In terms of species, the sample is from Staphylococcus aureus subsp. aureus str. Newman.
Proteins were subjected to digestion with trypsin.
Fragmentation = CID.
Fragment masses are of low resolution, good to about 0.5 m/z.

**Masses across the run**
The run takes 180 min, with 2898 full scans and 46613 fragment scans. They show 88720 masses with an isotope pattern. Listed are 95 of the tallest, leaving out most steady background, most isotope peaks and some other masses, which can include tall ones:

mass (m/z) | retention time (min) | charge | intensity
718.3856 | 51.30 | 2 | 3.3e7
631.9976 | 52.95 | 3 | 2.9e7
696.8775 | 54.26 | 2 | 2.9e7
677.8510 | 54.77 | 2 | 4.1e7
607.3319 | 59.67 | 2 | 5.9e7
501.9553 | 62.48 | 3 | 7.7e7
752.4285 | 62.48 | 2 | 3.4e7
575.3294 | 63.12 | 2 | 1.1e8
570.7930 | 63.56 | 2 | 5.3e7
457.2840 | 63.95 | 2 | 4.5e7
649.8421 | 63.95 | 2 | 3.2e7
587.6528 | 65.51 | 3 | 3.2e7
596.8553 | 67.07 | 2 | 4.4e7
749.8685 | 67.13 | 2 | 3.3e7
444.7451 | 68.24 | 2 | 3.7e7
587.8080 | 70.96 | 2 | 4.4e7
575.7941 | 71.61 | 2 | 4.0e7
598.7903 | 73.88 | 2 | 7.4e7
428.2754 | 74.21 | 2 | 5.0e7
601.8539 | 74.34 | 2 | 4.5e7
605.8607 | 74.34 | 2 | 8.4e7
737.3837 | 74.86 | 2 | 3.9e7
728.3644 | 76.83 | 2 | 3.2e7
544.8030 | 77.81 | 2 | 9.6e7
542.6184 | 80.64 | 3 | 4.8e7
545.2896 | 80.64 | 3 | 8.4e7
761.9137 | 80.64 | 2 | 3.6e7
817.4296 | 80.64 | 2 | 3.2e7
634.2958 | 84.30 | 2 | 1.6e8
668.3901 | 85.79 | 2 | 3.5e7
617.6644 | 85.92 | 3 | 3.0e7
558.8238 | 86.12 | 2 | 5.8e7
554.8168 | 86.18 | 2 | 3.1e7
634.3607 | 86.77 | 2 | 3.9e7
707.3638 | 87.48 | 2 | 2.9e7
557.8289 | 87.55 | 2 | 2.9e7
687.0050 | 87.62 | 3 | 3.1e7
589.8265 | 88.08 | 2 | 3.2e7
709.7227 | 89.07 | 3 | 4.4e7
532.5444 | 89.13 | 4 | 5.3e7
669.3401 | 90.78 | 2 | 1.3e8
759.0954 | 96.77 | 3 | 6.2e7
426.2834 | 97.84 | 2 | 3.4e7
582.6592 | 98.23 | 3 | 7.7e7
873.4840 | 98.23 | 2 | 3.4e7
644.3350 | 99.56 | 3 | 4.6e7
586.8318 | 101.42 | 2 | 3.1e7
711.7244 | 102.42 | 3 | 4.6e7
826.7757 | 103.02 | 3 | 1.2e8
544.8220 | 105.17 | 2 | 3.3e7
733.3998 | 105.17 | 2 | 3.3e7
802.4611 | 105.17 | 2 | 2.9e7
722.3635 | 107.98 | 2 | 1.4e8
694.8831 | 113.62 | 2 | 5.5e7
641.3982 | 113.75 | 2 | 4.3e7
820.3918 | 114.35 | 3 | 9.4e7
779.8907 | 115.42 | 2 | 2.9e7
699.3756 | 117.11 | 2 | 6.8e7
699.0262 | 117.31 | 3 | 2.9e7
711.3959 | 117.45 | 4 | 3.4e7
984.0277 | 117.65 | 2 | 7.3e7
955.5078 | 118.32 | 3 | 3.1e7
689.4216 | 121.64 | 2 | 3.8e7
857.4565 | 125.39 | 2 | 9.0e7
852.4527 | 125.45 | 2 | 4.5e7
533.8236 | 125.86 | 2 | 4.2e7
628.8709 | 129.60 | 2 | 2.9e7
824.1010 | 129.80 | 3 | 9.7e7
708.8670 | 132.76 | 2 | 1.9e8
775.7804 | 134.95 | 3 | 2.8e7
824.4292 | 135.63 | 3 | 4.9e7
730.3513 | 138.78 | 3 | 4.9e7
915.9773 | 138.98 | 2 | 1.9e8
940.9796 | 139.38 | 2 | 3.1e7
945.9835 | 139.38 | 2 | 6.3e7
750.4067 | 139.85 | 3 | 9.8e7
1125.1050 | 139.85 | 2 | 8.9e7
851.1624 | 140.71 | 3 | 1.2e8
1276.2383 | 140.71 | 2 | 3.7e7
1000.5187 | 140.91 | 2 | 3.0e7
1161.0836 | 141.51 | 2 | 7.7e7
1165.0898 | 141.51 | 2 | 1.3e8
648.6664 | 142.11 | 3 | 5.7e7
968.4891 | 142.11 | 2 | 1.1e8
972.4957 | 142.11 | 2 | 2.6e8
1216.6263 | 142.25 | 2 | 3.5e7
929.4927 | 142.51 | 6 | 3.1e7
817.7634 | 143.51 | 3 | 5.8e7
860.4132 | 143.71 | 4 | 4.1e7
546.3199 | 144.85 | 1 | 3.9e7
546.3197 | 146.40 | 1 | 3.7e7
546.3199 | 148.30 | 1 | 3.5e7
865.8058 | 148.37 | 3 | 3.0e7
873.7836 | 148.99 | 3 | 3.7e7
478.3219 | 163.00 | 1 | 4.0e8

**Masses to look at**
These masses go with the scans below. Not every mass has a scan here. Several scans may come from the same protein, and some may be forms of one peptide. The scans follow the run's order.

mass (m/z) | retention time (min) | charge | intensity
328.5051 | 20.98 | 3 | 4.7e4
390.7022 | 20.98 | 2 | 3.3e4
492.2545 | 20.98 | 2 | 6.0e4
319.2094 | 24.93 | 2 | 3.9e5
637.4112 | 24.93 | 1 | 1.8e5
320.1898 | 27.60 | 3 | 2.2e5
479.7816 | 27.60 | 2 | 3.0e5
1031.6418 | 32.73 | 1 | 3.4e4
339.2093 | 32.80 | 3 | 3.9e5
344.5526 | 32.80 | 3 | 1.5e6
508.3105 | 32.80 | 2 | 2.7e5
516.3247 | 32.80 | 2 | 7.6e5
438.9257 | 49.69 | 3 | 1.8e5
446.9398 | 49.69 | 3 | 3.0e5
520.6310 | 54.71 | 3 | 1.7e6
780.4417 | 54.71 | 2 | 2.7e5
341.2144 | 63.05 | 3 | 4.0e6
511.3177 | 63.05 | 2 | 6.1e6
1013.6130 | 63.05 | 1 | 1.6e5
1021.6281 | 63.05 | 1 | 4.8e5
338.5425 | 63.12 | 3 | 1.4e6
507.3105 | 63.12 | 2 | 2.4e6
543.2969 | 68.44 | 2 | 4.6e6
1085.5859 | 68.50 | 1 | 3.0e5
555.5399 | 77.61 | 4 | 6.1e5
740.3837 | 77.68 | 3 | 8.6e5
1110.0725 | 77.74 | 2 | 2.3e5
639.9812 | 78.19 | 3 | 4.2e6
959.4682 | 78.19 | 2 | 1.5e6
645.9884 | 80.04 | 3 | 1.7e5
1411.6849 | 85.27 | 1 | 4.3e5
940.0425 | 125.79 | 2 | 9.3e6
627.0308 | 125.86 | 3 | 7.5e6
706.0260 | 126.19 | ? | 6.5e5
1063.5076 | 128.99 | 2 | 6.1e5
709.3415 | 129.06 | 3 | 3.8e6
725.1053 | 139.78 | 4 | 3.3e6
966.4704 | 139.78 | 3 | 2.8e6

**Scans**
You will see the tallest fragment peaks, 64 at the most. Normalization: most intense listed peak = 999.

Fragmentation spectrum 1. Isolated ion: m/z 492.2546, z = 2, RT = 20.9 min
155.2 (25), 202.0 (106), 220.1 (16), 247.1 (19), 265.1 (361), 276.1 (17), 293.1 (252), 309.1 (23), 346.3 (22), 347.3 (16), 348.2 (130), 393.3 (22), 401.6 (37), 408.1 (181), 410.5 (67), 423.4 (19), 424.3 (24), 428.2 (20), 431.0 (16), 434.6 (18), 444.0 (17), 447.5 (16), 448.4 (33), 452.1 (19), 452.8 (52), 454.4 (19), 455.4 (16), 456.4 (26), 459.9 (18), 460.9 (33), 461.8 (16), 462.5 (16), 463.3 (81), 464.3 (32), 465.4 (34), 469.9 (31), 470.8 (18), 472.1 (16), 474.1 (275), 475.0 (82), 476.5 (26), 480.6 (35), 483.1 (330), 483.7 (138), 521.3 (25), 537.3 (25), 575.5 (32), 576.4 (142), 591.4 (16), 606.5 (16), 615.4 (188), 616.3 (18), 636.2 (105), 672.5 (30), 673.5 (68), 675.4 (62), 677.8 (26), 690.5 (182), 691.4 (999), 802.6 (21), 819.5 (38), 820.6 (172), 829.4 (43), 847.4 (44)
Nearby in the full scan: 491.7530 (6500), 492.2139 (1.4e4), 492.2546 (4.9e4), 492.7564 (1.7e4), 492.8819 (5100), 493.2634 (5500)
Proposed peptide: YEDLDGK[Label:13C(6)15N(2)]K[Label:13C(6)15N(2)] (very high)
From: Phosphoglycerate kinase (pgk, A6QF82)
Ions assigned:
691.4	y6
265.1	a2
483.1	parent-H2O²⁺
293.1	b2
408.1	b3
820.6	y7
576.4	y5
348.2	y3
636.2	b5
463.3	y4
675.4	b6-H2O
829.4	b7
464.3	y4 13C
155.2	y1
521.3	b4
346.3	y6²⁺

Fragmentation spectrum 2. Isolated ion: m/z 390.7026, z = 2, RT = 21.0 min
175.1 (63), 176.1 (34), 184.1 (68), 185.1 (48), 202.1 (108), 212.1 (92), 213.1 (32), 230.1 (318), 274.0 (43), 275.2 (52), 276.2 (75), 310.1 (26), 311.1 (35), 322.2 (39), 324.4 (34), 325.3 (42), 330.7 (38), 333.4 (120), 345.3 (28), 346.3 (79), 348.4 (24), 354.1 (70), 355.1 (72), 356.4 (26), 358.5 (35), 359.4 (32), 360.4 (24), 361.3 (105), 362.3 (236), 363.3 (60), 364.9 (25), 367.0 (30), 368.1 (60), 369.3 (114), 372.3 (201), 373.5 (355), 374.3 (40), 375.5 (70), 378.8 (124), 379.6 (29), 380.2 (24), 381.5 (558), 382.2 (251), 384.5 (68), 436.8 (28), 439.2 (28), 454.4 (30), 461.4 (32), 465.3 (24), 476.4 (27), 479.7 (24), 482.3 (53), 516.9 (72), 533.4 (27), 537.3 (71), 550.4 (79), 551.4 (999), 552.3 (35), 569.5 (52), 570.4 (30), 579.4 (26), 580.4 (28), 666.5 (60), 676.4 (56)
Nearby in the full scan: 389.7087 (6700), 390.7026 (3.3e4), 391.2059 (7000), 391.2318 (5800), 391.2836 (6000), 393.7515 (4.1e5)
Proposed peptide: NDPELGK[Label:13C(6)15N(2)] (very high)
From: Phosphoglycerate kinase (pgk, A6QF82)
Ions assigned:
551.4	y5
381.5	parent-H2O²⁺
230.1	b2
202.1	a2
212.1	y2 or b2-H2O
666.5	y6
325.3	y3
454.4	y4
439.2	b4-NH3
310.1	b3-NH3

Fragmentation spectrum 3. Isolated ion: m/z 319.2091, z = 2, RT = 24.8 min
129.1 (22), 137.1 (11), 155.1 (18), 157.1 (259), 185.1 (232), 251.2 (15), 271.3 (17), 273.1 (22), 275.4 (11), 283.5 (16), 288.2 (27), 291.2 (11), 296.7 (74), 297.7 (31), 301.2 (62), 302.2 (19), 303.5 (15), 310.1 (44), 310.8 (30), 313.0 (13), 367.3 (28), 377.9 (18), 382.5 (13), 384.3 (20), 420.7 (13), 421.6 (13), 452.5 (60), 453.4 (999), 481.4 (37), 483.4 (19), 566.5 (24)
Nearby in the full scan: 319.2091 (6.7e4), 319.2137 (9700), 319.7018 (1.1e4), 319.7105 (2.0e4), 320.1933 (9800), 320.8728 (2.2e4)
Proposed peptide: AILGGAK[Label:13C(6)15N(2)] (high)
From: Phosphoglycerate kinase (pgk, A6QF82)
Ions assigned:
453.4	y5
157.1	a2
185.1	b2
566.5	y6
384.3	a5

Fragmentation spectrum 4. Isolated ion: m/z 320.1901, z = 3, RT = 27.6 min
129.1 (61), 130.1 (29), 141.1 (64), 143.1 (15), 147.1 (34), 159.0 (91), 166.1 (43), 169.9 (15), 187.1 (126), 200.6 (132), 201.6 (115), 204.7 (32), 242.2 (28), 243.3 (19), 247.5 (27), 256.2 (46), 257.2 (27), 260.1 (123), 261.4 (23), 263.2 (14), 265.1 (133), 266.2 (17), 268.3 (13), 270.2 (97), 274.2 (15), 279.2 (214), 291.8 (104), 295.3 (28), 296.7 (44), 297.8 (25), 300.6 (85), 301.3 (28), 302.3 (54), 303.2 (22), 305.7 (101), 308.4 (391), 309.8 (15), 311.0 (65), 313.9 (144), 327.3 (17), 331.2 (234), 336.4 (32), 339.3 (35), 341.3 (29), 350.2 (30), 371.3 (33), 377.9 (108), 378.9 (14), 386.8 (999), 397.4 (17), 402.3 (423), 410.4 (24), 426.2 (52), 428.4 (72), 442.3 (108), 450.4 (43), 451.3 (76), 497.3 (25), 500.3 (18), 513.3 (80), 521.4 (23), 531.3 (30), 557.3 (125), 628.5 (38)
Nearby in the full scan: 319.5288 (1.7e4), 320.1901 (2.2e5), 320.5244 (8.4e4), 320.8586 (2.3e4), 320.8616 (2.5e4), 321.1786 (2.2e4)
Proposed peptide: GEKLEAAIK (very high)
From: Phosphoglycerate kinase (pgk, A6QF82)
Ions assigned:
386.8	y7²⁺
402.3	y4
331.2	y3
279.2	b5²⁺
187.1	b2
557.3	b5
260.1	y2
442.3	y8-H2O²⁺
377.9	y7-H2O²⁺
305.7	b6-H2O²⁺
270.2	b5-H2O²⁺
159.0	a2
451.3	y8²⁺
428.4	b4
628.5	b6
147.1	y1
531.3	y5
242.2	y2-H2O

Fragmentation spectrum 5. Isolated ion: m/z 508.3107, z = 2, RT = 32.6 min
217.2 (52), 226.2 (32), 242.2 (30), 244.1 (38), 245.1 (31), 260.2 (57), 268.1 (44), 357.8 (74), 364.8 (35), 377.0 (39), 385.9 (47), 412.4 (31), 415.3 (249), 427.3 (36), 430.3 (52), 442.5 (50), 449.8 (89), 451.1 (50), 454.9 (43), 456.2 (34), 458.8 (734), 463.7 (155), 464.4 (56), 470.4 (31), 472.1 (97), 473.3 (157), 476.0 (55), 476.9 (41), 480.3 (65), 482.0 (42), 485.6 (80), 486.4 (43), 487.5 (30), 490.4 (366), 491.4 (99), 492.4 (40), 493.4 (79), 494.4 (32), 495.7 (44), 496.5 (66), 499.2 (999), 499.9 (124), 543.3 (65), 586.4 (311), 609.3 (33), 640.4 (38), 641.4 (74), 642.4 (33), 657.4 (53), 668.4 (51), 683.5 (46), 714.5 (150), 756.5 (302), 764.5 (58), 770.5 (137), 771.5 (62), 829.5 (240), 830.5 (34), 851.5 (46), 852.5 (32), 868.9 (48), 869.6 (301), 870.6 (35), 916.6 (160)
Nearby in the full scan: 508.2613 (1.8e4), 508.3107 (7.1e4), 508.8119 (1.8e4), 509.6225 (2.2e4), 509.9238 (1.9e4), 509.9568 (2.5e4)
Proposed peptide: VSDKINVIK (very high)
From: Phosphoglycerate kinase (pgk, A6QF82)
Ions assigned:
499.2	parent-H2O²⁺
458.8	y8²⁺
586.4	y5
756.5	b7
869.6	b8
415.3	y7²⁺
829.5	y7
916.6	y8
473.3	y4
714.5	y6
449.8	y8-H2O²⁺
543.3	b5
260.2	y2
657.4	b6
430.3	b4
851.5	b8-H2O
640.4	b6-NH3
870.6	b8 13C
830.5	y7 13C
242.2	y2-H2O

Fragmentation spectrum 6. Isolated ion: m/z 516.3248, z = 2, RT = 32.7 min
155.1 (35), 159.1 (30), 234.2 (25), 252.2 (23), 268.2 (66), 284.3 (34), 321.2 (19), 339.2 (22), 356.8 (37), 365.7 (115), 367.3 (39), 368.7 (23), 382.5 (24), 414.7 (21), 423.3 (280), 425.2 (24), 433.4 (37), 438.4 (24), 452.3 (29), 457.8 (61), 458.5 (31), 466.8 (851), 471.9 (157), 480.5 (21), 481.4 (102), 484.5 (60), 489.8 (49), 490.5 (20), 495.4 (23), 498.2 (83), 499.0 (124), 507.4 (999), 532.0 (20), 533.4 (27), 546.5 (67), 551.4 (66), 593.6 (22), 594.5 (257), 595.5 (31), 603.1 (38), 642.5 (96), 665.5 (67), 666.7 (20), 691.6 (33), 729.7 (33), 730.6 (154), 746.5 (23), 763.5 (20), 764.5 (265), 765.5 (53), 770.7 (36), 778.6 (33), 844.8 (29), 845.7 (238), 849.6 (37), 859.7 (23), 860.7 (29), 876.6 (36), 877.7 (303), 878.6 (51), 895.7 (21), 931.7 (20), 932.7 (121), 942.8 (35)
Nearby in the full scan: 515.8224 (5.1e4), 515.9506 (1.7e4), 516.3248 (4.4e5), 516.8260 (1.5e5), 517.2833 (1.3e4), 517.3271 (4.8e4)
Relative to scan 5, the neutral mass is about 16.03 Da heavier. Moved by the same mass, divided by the ion's charge: that scan's y6 to 730.6, y7 to 845.7, y7²⁺ to 423.3, y8 to 932.7, y8²⁺ to 466.8.
Proposed peptide: VSDK[Label:13C(6)15N(2)]INVIK[Label:13C(6)15N(2)] (very high)
From: Phosphoglycerate kinase (pgk, A6QF82)
Ions assigned:
507.4	parent-H2O²⁺
466.8	y8²⁺
877.7	b8
423.3	y7²⁺
764.5	b7
594.5	y5
845.7	y7
730.6	y6
932.7	y8
365.7	y6²⁺
481.4	y4
665.5	b6
551.4	b5
268.2	y2
765.5	b7 13C
878.6	b8 13C
367.3	y3
849.6	a8
284.3	b3-H2O
595.5	y5 13C
159.1	a2
860.7	b8-NH3
533.4	b5-H2O
438.4	b4
746.5	b7-H2O

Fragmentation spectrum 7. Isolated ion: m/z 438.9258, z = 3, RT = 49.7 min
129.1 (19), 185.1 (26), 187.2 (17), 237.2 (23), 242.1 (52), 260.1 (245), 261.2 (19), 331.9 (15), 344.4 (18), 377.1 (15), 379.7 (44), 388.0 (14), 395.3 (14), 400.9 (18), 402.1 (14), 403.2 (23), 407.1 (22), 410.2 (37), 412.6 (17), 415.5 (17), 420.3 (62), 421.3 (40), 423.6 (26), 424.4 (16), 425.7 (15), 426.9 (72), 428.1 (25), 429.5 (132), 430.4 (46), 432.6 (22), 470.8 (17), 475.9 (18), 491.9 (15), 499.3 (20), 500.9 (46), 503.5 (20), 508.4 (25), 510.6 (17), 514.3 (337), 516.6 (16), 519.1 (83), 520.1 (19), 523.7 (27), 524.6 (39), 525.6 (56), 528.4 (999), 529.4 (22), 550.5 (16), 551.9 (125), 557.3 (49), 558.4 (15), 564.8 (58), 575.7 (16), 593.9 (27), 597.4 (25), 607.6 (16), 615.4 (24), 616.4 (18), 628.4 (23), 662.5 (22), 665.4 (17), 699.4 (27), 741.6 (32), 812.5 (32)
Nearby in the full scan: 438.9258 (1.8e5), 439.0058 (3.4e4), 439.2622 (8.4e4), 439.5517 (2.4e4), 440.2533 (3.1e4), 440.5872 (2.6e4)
Compared with scan 4, the neutral mass is about 356.21 Da heavier. Shared peaks include that scan's b5, b6 and y2. Moved by the same mass, divided by the ion's charge: that scan's y1 to 503.5 (y4 here), y7²⁺ to 564.8 (y10²⁺ here).
Proposed peptide: GEKLEAAIKDLK (very high)
From: Phosphoglycerate kinase (pgk, A6QF82)
Ions assigned:
528.4	b10²⁺
260.1	y2
519.1	b10-H2O²⁺
564.8	y10²⁺
242.1	y2-H2O
557.3	b5
500.9	y9²⁺
379.7	y7²⁺
410.2	b4-H2O
812.5	b8
699.4	b7
628.4	b6
503.5	y4
558.4	b5 13C

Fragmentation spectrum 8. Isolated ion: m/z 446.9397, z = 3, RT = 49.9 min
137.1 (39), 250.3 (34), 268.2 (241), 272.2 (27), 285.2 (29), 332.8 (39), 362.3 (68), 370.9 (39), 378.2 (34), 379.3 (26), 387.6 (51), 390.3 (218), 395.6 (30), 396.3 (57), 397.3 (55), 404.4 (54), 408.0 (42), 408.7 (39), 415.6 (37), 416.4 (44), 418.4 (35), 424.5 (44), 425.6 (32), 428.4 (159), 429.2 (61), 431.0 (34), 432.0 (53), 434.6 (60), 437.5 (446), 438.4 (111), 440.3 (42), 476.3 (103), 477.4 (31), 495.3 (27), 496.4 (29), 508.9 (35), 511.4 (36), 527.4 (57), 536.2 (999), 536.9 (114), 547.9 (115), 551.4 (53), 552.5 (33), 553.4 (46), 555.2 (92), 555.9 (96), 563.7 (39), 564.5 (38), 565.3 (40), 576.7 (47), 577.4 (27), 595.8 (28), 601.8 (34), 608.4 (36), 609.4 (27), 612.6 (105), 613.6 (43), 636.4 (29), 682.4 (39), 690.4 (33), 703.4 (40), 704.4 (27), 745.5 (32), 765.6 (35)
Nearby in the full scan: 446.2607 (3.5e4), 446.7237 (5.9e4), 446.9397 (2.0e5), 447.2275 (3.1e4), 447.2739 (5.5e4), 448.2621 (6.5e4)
Proposed peptide: GEK[Label:13C(6)15N(2)]LEAAIK[Label:13C(6)15N(2)]DLK[Label:13C(6)15N(2)] (very low)
From: Phosphoglycerate kinase (pgk, A6QF82), if the peptide is right
Ions assigned:
536.2	b10²⁺
268.2	y2
428.4	y11³⁺
565.3	b5
703.4	y6
636.4	b6

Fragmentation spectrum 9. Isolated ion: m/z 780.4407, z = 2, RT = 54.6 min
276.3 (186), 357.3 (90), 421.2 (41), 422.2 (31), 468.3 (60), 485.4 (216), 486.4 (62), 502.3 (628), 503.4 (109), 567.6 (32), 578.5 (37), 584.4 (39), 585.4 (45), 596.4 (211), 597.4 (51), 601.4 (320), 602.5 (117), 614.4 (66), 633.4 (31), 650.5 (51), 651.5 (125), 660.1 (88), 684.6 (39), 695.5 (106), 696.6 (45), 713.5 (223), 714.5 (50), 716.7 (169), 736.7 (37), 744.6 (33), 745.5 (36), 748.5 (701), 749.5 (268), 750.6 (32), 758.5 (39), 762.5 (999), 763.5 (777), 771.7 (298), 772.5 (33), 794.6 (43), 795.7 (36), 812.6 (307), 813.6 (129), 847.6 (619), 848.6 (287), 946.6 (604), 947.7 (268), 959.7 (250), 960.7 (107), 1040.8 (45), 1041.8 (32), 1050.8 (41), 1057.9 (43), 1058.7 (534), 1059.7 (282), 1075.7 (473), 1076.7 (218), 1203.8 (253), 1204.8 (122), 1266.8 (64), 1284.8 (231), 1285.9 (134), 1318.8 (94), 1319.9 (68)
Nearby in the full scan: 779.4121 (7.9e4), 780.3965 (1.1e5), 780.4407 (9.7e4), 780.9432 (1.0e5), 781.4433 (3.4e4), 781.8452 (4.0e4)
Proposed peptide: KLDKEVVFVPETR (very high)
From: Phosphoglycerate kinase (pgk, A6QF82)
Ions assigned:
748.5	y6
502.3	y4
847.6	y7
946.6	y8
1058.7	b9
1075.7	y9
601.4	y5
812.6	b7
771.7	parent-H2O²⁺
848.6	y7 13C
1059.7	b9 13C
749.5	y6 13C
947.7	y8 13C
1203.8	y10
959.7	b8
1284.8	b11
713.5	b6
1076.7	y9 13C
485.4	b4
596.4	b5-H2O
276.3	y2
716.7	y12²⁺
1285.9	b11 13C
813.6	b7 13C
1204.8	y10 13C
503.4	y4 13C
960.7	b8 13C
695.5	b6-H2O
1318.8	y11
357.3	b3
660.1	y11²⁺
1319.9	y11 13C
614.4	b5
1266.8	b11-H2O
486.4	b4 13C
468.3	b4-NH3
714.5	b6 13C
1040.8	b9-H2O
794.6	b7-H2O
584.4	y5-NH3

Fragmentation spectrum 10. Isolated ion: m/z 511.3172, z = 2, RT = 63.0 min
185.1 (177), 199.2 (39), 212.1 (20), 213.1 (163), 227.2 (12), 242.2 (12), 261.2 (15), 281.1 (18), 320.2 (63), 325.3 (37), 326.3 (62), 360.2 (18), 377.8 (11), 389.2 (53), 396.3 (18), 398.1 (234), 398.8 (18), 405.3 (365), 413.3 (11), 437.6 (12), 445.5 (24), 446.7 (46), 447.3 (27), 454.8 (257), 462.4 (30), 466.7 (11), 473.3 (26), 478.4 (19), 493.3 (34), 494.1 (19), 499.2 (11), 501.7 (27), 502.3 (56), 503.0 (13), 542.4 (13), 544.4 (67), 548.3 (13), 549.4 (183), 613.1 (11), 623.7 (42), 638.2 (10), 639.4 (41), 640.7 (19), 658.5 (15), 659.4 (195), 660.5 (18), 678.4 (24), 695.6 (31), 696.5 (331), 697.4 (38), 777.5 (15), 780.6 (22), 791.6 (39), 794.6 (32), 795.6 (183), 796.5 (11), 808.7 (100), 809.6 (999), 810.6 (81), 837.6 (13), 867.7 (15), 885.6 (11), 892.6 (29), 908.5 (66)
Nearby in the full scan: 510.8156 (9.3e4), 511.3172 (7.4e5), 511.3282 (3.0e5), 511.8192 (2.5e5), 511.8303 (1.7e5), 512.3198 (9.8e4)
Proposed peptide: IVLFSHLGK[Label:13C(6)15N(2)] (very high)
From: Phosphoglycerate kinase (pgk, A6QF82)
Ions assigned:
809.6	y7
405.3	y7²⁺
696.5	y6
454.8	y8²⁺
549.4	y5
185.1	a2
213.1	b2
810.6	b7
908.5	y8
326.3	b3
502.3	parent-H2O²⁺
791.6	y7-H2O
697.4	b6
325.3	y3
462.4	y4
473.3	b4
678.4	y6-H2O
212.1	y2

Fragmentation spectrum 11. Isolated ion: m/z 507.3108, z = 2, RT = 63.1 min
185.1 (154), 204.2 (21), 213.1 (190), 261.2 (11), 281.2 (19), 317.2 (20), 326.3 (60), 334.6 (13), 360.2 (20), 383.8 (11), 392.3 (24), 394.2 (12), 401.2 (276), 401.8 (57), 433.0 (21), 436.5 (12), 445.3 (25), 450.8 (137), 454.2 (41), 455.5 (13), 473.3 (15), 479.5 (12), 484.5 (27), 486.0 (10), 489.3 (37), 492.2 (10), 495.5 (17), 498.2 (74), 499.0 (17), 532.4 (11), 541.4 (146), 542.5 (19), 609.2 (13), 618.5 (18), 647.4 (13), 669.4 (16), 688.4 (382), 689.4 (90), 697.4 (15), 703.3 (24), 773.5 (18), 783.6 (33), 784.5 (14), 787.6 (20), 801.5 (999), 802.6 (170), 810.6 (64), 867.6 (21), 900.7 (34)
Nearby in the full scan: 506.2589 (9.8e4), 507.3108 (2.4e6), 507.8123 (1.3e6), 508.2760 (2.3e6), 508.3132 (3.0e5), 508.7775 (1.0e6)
Compared with scan 10, the neutral mass is about 8.01 Da lighter. Shared peaks include that scan's b2, b3 and b7. Moved by the same mass: scan 10's y2 to 204.2, y3 to 317.2, y4 to 454.2, y5 to 541.4, y6 to 688.4.
Proposed peptide: IVLFSHLGK (very high)
From: Phosphoglycerate kinase (pgk, A6QF82)
Ions assigned:
801.5	y7
688.4	y6
401.2	y7²⁺
213.1	b2
802.6	y7 13C
185.1	a2
541.4	y5
450.8	y8²⁺
689.4	y6 13C
810.6	b7
326.3	b3
454.2	y4
900.7	y8
783.6	y7-H2O
445.3	a4
392.3	y7-H2O²⁺
867.6	b8
204.2	y2
317.2	y3

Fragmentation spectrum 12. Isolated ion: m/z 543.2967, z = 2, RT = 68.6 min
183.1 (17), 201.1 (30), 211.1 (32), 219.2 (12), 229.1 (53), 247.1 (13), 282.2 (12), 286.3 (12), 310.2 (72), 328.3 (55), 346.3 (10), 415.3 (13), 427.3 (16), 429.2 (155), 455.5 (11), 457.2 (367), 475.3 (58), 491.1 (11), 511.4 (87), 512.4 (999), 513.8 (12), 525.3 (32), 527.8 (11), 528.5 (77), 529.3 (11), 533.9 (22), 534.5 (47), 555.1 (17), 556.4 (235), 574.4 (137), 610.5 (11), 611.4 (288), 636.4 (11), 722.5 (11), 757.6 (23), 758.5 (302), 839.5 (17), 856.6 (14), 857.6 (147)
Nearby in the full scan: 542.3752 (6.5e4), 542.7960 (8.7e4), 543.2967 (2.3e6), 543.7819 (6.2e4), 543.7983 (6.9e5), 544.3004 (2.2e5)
Proposed peptide: EVVFVPETR[Label:13C(6)15N(4)] (very high)
From: Phosphoglycerate kinase (pgk, A6QF82)
Ions assigned:
512.4	y4
457.2	b4-H2O
758.5	y6
611.4	y5
556.4	b5-H2O
429.2	y7²⁺
857.6	y7
574.4	b5
310.2	b3-H2O
475.3	b4
328.3	b3
229.1	b2
534.5	parent-H2O²⁺
211.1	b2-H2O
201.1	a2
415.3	y3
286.3	y2

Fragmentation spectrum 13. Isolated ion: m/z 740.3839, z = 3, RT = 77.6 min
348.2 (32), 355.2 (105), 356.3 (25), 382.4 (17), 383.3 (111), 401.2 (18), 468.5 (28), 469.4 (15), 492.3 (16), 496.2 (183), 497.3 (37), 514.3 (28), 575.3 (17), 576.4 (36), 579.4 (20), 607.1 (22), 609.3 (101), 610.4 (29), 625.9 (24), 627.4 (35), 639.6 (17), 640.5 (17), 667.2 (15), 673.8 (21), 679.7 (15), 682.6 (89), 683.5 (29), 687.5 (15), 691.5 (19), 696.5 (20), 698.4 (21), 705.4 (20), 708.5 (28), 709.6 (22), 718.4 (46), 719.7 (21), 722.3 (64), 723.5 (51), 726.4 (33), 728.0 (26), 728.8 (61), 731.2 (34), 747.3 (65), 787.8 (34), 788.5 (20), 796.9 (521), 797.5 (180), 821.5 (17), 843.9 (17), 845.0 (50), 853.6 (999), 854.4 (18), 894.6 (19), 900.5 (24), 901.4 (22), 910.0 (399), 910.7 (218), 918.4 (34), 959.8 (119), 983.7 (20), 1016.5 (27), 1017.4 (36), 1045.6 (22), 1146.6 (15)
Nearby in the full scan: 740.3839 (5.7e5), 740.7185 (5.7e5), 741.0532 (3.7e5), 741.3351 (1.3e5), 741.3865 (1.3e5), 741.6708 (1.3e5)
Proposed peptide: EGDVLLVENTR[Label:13C(6)15N(4)]YEDLDGK[Label:13C(6)15N(2)]K[Label:13C(6)15N(2)] (very high)
From: Phosphoglycerate kinase (pgk, A6QF82)
Ions assigned:
853.6	y14²⁺
796.9	y13²⁺
910.0	y15²⁺
496.2	b5-H2O
959.8	y16²⁺
383.3	b4-H2O
609.3	b6-H2O
682.6	y11²⁺
747.3	y12²⁺
497.3	b5-H2O 13C
576.4	y5
627.4	b6
726.4	b7
348.2	y3
610.4	b6-H2O 13C
514.3	b5
708.5	b7-H2O
625.9	y10²⁺
1045.6	y18²⁺

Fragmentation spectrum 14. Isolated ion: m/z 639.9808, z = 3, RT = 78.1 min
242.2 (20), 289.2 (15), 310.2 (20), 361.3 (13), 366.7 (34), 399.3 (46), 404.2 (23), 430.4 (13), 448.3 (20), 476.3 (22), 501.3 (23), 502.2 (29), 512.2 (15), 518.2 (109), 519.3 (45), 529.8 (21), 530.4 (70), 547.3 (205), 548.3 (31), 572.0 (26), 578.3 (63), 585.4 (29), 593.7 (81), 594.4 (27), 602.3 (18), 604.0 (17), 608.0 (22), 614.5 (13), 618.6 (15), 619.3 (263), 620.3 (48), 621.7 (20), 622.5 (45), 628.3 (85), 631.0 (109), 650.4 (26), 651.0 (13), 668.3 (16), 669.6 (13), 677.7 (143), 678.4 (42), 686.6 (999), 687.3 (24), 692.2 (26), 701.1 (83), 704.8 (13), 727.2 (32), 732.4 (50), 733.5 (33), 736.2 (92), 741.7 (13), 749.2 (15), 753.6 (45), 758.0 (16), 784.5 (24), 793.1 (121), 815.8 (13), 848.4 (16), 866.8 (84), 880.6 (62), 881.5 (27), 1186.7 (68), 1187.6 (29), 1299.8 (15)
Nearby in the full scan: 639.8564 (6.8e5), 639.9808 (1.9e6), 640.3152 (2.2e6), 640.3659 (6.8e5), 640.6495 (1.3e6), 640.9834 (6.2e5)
Proposed peptide: ADFNVPLKDGEITNDNR (very high)
From: Phosphoglycerate kinase (pgk, A6QF82)
Ions assigned:
686.6	y12²⁺
619.3	y5
547.3	b5
677.7	y12-H2O²⁺
793.1	y14²⁺
518.2	y4
736.2	y13²⁺
866.8	y15²⁺
701.1	b13²⁺
593.7	b11²⁺
1186.7	b11
732.4	y6
620.3	y5 13C
366.7	y6²⁺
548.3	b5 13C
1187.6	b11 13C
650.4	b12²⁺
404.2	y3

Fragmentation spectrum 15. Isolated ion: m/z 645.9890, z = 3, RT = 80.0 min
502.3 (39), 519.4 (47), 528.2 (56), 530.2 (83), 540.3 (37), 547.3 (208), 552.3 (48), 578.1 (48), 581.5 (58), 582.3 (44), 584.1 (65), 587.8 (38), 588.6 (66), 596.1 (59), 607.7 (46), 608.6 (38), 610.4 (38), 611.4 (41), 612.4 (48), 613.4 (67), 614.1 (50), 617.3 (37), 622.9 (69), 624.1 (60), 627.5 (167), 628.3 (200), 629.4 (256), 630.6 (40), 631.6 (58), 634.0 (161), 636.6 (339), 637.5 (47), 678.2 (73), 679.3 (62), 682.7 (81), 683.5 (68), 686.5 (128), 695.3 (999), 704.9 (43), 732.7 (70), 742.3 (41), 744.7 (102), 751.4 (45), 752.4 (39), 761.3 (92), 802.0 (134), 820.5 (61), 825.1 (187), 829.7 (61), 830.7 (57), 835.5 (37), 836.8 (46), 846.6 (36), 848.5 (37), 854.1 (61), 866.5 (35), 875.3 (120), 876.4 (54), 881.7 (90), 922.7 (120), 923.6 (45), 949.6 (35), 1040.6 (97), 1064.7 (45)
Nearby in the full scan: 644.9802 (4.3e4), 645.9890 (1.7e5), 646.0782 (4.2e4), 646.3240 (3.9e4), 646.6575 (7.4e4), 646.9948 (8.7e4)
Relative to scan 14, this peptide measures about 18.02 Da heavier. Shared peaks include scan 14's b5. Moved by the same mass, divided by the ion's charge: that scan's y12²⁺ to 695.3, y14²⁺ to 802.0.
Proposed peptide: ADFNVPLK[Label:13C(6)15N(2)]DGEITNDNR[Label:13C(6)15N(4)] (very high)
From: Phosphoglycerate kinase (pgk, A6QF82)
Ions assigned:
695.3	y12²⁺
629.4	y5
547.3	b5
802.0	y14²⁺
686.5	y12-H2O²⁺
875.3	y15²⁺ or b8-H2O
744.7	y13²⁺
530.2	b5-NH3
528.2	y4
742.3	y6

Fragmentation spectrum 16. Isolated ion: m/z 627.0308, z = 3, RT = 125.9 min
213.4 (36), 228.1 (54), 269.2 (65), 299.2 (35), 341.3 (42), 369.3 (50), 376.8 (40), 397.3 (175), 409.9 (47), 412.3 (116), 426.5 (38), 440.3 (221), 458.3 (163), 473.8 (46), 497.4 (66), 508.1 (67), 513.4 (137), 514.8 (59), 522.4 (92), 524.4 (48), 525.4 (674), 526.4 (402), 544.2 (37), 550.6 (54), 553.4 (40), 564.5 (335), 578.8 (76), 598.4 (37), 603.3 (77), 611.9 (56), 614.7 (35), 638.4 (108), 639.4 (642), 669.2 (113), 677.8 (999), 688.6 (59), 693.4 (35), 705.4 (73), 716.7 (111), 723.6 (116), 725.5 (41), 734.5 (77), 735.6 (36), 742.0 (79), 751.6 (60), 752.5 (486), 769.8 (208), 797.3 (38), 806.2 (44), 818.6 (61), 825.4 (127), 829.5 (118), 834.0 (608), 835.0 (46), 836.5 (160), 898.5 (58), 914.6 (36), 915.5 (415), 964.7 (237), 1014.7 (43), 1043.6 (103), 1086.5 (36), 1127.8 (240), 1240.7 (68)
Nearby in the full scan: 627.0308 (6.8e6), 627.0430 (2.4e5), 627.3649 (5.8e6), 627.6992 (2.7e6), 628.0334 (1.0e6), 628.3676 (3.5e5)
Proposed peptide: IVQALPTIQYIIEQGGK[Label:13C(6)15N(2)] (very high)
From: Phosphoglycerate kinase (pgk, A6QF82)
Ions assigned:
677.8	y12²⁺ or b12²⁺
525.4	b5
639.4	y6
834.0	y15²⁺
752.5	y7
915.5	y8
564.5	b10²⁺
1127.8	b10
964.7	b9
769.8	y14²⁺
397.3	y4
458.3	y8²⁺
836.5	b8
513.4	y9-H2O²⁺
723.6	b7
412.3	b4
1043.6	y9
522.4	y9²⁺
742.0	b13²⁺
578.8	y10²⁺
705.4	b7-H2O
1240.7	b11
269.2	y3
818.6	b8-H2O
898.5	y8-NH3
611.9	b11-H2O²⁺
409.9	b8-H2O²⁺
473.8	b9-H2O²⁺
806.2	b14²⁺
341.3	b3
725.5	y13-H2O²⁺
376.8	y7²⁺

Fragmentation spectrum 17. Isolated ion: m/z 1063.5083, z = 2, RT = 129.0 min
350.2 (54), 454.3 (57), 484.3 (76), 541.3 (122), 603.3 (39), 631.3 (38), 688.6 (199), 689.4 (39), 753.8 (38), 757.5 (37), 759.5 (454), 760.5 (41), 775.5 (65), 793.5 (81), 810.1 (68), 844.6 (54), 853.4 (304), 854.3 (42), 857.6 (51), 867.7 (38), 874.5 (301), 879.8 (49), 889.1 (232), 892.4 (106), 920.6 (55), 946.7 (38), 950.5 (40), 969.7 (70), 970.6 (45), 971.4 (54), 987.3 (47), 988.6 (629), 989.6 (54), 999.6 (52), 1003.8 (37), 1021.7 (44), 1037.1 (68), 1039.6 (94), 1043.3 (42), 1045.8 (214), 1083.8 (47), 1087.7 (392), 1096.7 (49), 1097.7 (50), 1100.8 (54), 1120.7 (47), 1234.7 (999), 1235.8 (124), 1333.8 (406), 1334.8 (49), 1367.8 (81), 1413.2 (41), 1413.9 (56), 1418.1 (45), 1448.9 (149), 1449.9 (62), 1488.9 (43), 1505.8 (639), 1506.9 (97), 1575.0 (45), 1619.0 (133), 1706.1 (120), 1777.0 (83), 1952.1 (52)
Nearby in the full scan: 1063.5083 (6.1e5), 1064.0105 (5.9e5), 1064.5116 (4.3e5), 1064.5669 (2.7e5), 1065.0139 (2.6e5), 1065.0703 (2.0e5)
Proposed peptide: YWASLGDVFVNDAFGTAHR (very high)
From: Phosphoglycerate kinase (pgk, A6QF82)
Ions assigned:
1234.7	y11
1505.8	y14
988.6	y9
759.5	y7
1333.8	y12
1087.7	y10
853.4	y16²⁺
874.5	y8
889.1	y17²⁺
688.6	y6
1448.9	y13
1619.0	y15
1235.8	y11 13C
541.3	y5
1706.1	y16
892.4	b8
1506.9	y14 13C
1039.6	b9
1777.0	y17
1367.8	b12
793.5	b7
484.3	y4
810.1	y15²⁺
775.5	b7-H2O
1449.9	y13 13C
350.2	b2
844.6	y16-H2O²⁺
989.6	y9 13C
1952.1	b18
857.6	y8-NH3
1334.8	y12 13C
1120.7	b10-H2O
1021.7	b9-H2O
1488.9	y14-NH3
760.5	y7 13C
689.4	y6 13C
603.3	b5-H2O

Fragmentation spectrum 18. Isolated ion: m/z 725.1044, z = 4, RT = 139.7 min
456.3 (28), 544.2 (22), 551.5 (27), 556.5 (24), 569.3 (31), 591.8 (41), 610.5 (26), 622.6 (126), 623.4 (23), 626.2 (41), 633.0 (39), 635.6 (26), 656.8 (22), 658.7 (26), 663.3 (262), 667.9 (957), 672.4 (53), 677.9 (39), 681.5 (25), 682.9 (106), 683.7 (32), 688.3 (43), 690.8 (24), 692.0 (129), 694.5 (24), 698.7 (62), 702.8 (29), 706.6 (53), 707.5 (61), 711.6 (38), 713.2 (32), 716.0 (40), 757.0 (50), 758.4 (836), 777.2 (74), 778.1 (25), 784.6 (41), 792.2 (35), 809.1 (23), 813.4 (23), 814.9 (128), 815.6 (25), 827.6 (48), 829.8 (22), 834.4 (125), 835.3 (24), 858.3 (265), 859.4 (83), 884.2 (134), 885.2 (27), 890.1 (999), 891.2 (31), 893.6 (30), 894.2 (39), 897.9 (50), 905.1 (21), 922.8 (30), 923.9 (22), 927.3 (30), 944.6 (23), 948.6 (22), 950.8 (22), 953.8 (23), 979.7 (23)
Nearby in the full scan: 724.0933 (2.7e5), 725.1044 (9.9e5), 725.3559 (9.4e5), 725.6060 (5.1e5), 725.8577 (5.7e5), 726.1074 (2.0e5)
Proposed peptide: NDPELGK[Label:13C(6)15N(2)]YWASLGDVFVNDAFGTAHR[Label:13C(6)15N(4)] (very high)
From: Phosphoglycerate kinase (pgk, A6QF82)
Ions assigned:
890.1	y24³⁺
758.4	y14²⁺
858.3	y16²⁺
884.2	y8 or y24-H2O³⁺
692.0	b12²⁺
814.9	y15²⁺ or y22³⁺
626.2	b6
569.3	b5
456.3	b4

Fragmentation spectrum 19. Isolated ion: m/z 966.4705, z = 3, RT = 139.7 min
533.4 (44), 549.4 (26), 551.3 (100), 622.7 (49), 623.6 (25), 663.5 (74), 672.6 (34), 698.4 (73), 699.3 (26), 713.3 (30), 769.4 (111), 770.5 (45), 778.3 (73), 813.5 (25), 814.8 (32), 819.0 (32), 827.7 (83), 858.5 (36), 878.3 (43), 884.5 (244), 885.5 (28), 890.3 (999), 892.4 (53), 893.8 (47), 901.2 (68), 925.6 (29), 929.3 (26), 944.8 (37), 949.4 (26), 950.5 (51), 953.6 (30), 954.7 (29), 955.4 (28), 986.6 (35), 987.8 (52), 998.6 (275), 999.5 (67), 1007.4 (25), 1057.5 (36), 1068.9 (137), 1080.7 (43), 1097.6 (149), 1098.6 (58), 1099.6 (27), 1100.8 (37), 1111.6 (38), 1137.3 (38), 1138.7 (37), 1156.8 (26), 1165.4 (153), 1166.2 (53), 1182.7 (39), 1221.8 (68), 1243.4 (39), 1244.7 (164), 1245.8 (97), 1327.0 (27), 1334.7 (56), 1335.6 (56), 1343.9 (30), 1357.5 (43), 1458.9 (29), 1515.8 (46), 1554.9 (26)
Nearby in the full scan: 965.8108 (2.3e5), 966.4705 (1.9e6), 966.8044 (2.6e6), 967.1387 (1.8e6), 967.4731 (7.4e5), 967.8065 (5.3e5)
Proposed peptide: NDPELGK[Label:13C(6)15N(2)]YWASLGDVFVNDAFGTAHR[Label:13C(6)15N(4)] (very high)
From: Phosphoglycerate kinase (pgk, A6QF82)
Ions assigned:
890.3	y24³⁺
998.6	y9
884.5	y8
1244.7	y11
1165.4	y21²⁺ or b21-H2O²⁺
1097.6	y10
1068.9	y19²⁺
769.4	y7
551.3	y5
1245.8	y11 13C
827.7	b15²⁺
698.4	y6
1221.8	y22²⁺
901.2	b16²⁺
999.5	y9 13C
1098.6	y10 13C
1334.7	y24²⁺
950.5	b17²⁺
1515.8	y14
770.5	y7 13C
533.4	y5-H2O
1182.7	b10
1111.6	b9
858.5	y16²⁺
1343.9	y12
925.6	b8
1458.9	y13
885.5	y8 13C
699.3	y6 13C
1554.9	b14

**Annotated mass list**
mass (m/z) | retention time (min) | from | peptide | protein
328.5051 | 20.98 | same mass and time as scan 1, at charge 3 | YEDLDGK[Label:13C(6)15N(2)]K[Label:13C(6)15N(2)] | pgk
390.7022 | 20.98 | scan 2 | NDPELGK[Label:13C(6)15N(2)] | pgk
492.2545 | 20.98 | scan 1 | YEDLDGK[Label:13C(6)15N(2)]K[Label:13C(6)15N(2)] | pgk
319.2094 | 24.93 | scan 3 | AILGGAK[Label:13C(6)15N(2)] | pgk
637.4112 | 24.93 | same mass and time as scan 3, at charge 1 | AILGGAK[Label:13C(6)15N(2)] | pgk
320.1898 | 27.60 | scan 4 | GEKLEAAIK | pgk
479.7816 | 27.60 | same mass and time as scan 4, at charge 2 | GEKLEAAIK | pgk
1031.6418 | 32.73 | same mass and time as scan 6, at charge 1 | VSDK[Label:13C(6)15N(2)]INVIK[Label:13C(6)15N(2)] | pgk
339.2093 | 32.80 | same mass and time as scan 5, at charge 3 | VSDKINVIK | pgk
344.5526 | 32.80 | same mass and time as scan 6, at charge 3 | VSDK[Label:13C(6)15N(2)]INVIK[Label:13C(6)15N(2)] | pgk
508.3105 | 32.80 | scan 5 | VSDKINVIK | pgk
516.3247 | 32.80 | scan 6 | VSDK[Label:13C(6)15N(2)]INVIK[Label:13C(6)15N(2)] | pgk
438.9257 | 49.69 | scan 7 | GEKLEAAIKDLK | pgk
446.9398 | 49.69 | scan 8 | GEK[Label:13C(6)15N(2)]LEAAIK[Label:13C(6)15N(2)]DLK[Label:13C(6)15N(2)] (only a guess) | pgk, if the peptide is right
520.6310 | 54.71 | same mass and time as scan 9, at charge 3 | KLDKEVVFVPETR | pgk
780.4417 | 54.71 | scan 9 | KLDKEVVFVPETR | pgk
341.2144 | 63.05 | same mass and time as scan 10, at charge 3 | IVLFSHLGK[Label:13C(6)15N(2)] | pgk
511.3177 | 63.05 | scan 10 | IVLFSHLGK[Label:13C(6)15N(2)] | pgk
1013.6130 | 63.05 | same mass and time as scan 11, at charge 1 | IVLFSHLGK | pgk
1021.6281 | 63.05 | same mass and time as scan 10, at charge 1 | IVLFSHLGK[Label:13C(6)15N(2)] | pgk
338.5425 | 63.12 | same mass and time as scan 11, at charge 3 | IVLFSHLGK | pgk
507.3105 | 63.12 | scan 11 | IVLFSHLGK | pgk
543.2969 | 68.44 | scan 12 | EVVFVPETR[Label:13C(6)15N(4)] | pgk
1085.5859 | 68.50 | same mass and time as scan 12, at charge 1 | EVVFVPETR[Label:13C(6)15N(4)] | pgk
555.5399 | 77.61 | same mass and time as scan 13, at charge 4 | EGDVLLVENTR[Label:13C(6)15N(4)]YEDLDGK[Label:13C(6)15N(2)]K[Label:13C(6)15N(2)] | pgk
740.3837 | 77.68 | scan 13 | EGDVLLVENTR[Label:13C(6)15N(4)]YEDLDGK[Label:13C(6)15N(2)]K[Label:13C(6)15N(2)] | pgk
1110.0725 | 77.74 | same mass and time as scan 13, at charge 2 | EGDVLLVENTR[Label:13C(6)15N(4)]YEDLDGK[Label:13C(6)15N(2)]K[Label:13C(6)15N(2)] | pgk
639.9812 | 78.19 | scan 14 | ADFNVPLKDGEITNDNR | pgk
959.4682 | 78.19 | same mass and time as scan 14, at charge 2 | ADFNVPLKDGEITNDNR | pgk
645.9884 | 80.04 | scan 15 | ADFNVPLK[Label:13C(6)15N(2)]DGEITNDNR[Label:13C(6)15N(4)] | pgk
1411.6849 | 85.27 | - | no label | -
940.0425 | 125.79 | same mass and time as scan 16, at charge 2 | IVQALPTIQYIIEQGGK[Label:13C(6)15N(2)] | pgk
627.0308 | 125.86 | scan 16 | IVQALPTIQYIIEQGGK[Label:13C(6)15N(2)] | pgk
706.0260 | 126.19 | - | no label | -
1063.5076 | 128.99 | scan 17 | YWASLGDVFVNDAFGTAHR | pgk
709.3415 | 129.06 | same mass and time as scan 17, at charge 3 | YWASLGDVFVNDAFGTAHR | pgk
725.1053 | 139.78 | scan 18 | NDPELGK[Label:13C(6)15N(2)]YWASLGDVFVNDAFGTAHR[Label:13C(6)15N(4)] | pgk
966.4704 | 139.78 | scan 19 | NDPELGK[Label:13C(6)15N(2)]YWASLGDVFVNDAFGTAHR[Label:13C(6)15N(4)] | pgk

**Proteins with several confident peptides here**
- Scans 1, 2, 3, 4, 5, 6, 7, 9, 10, 11, 12, 13, 14, 15, 16, 17, 18 and 19: 14 peptides of Phosphoglycerate kinase (pgk, A6QF82). These scans cover residues 20-62, 84-127, 131-156 and 196-211 of its 396 residues. Scan 8 may belong here too.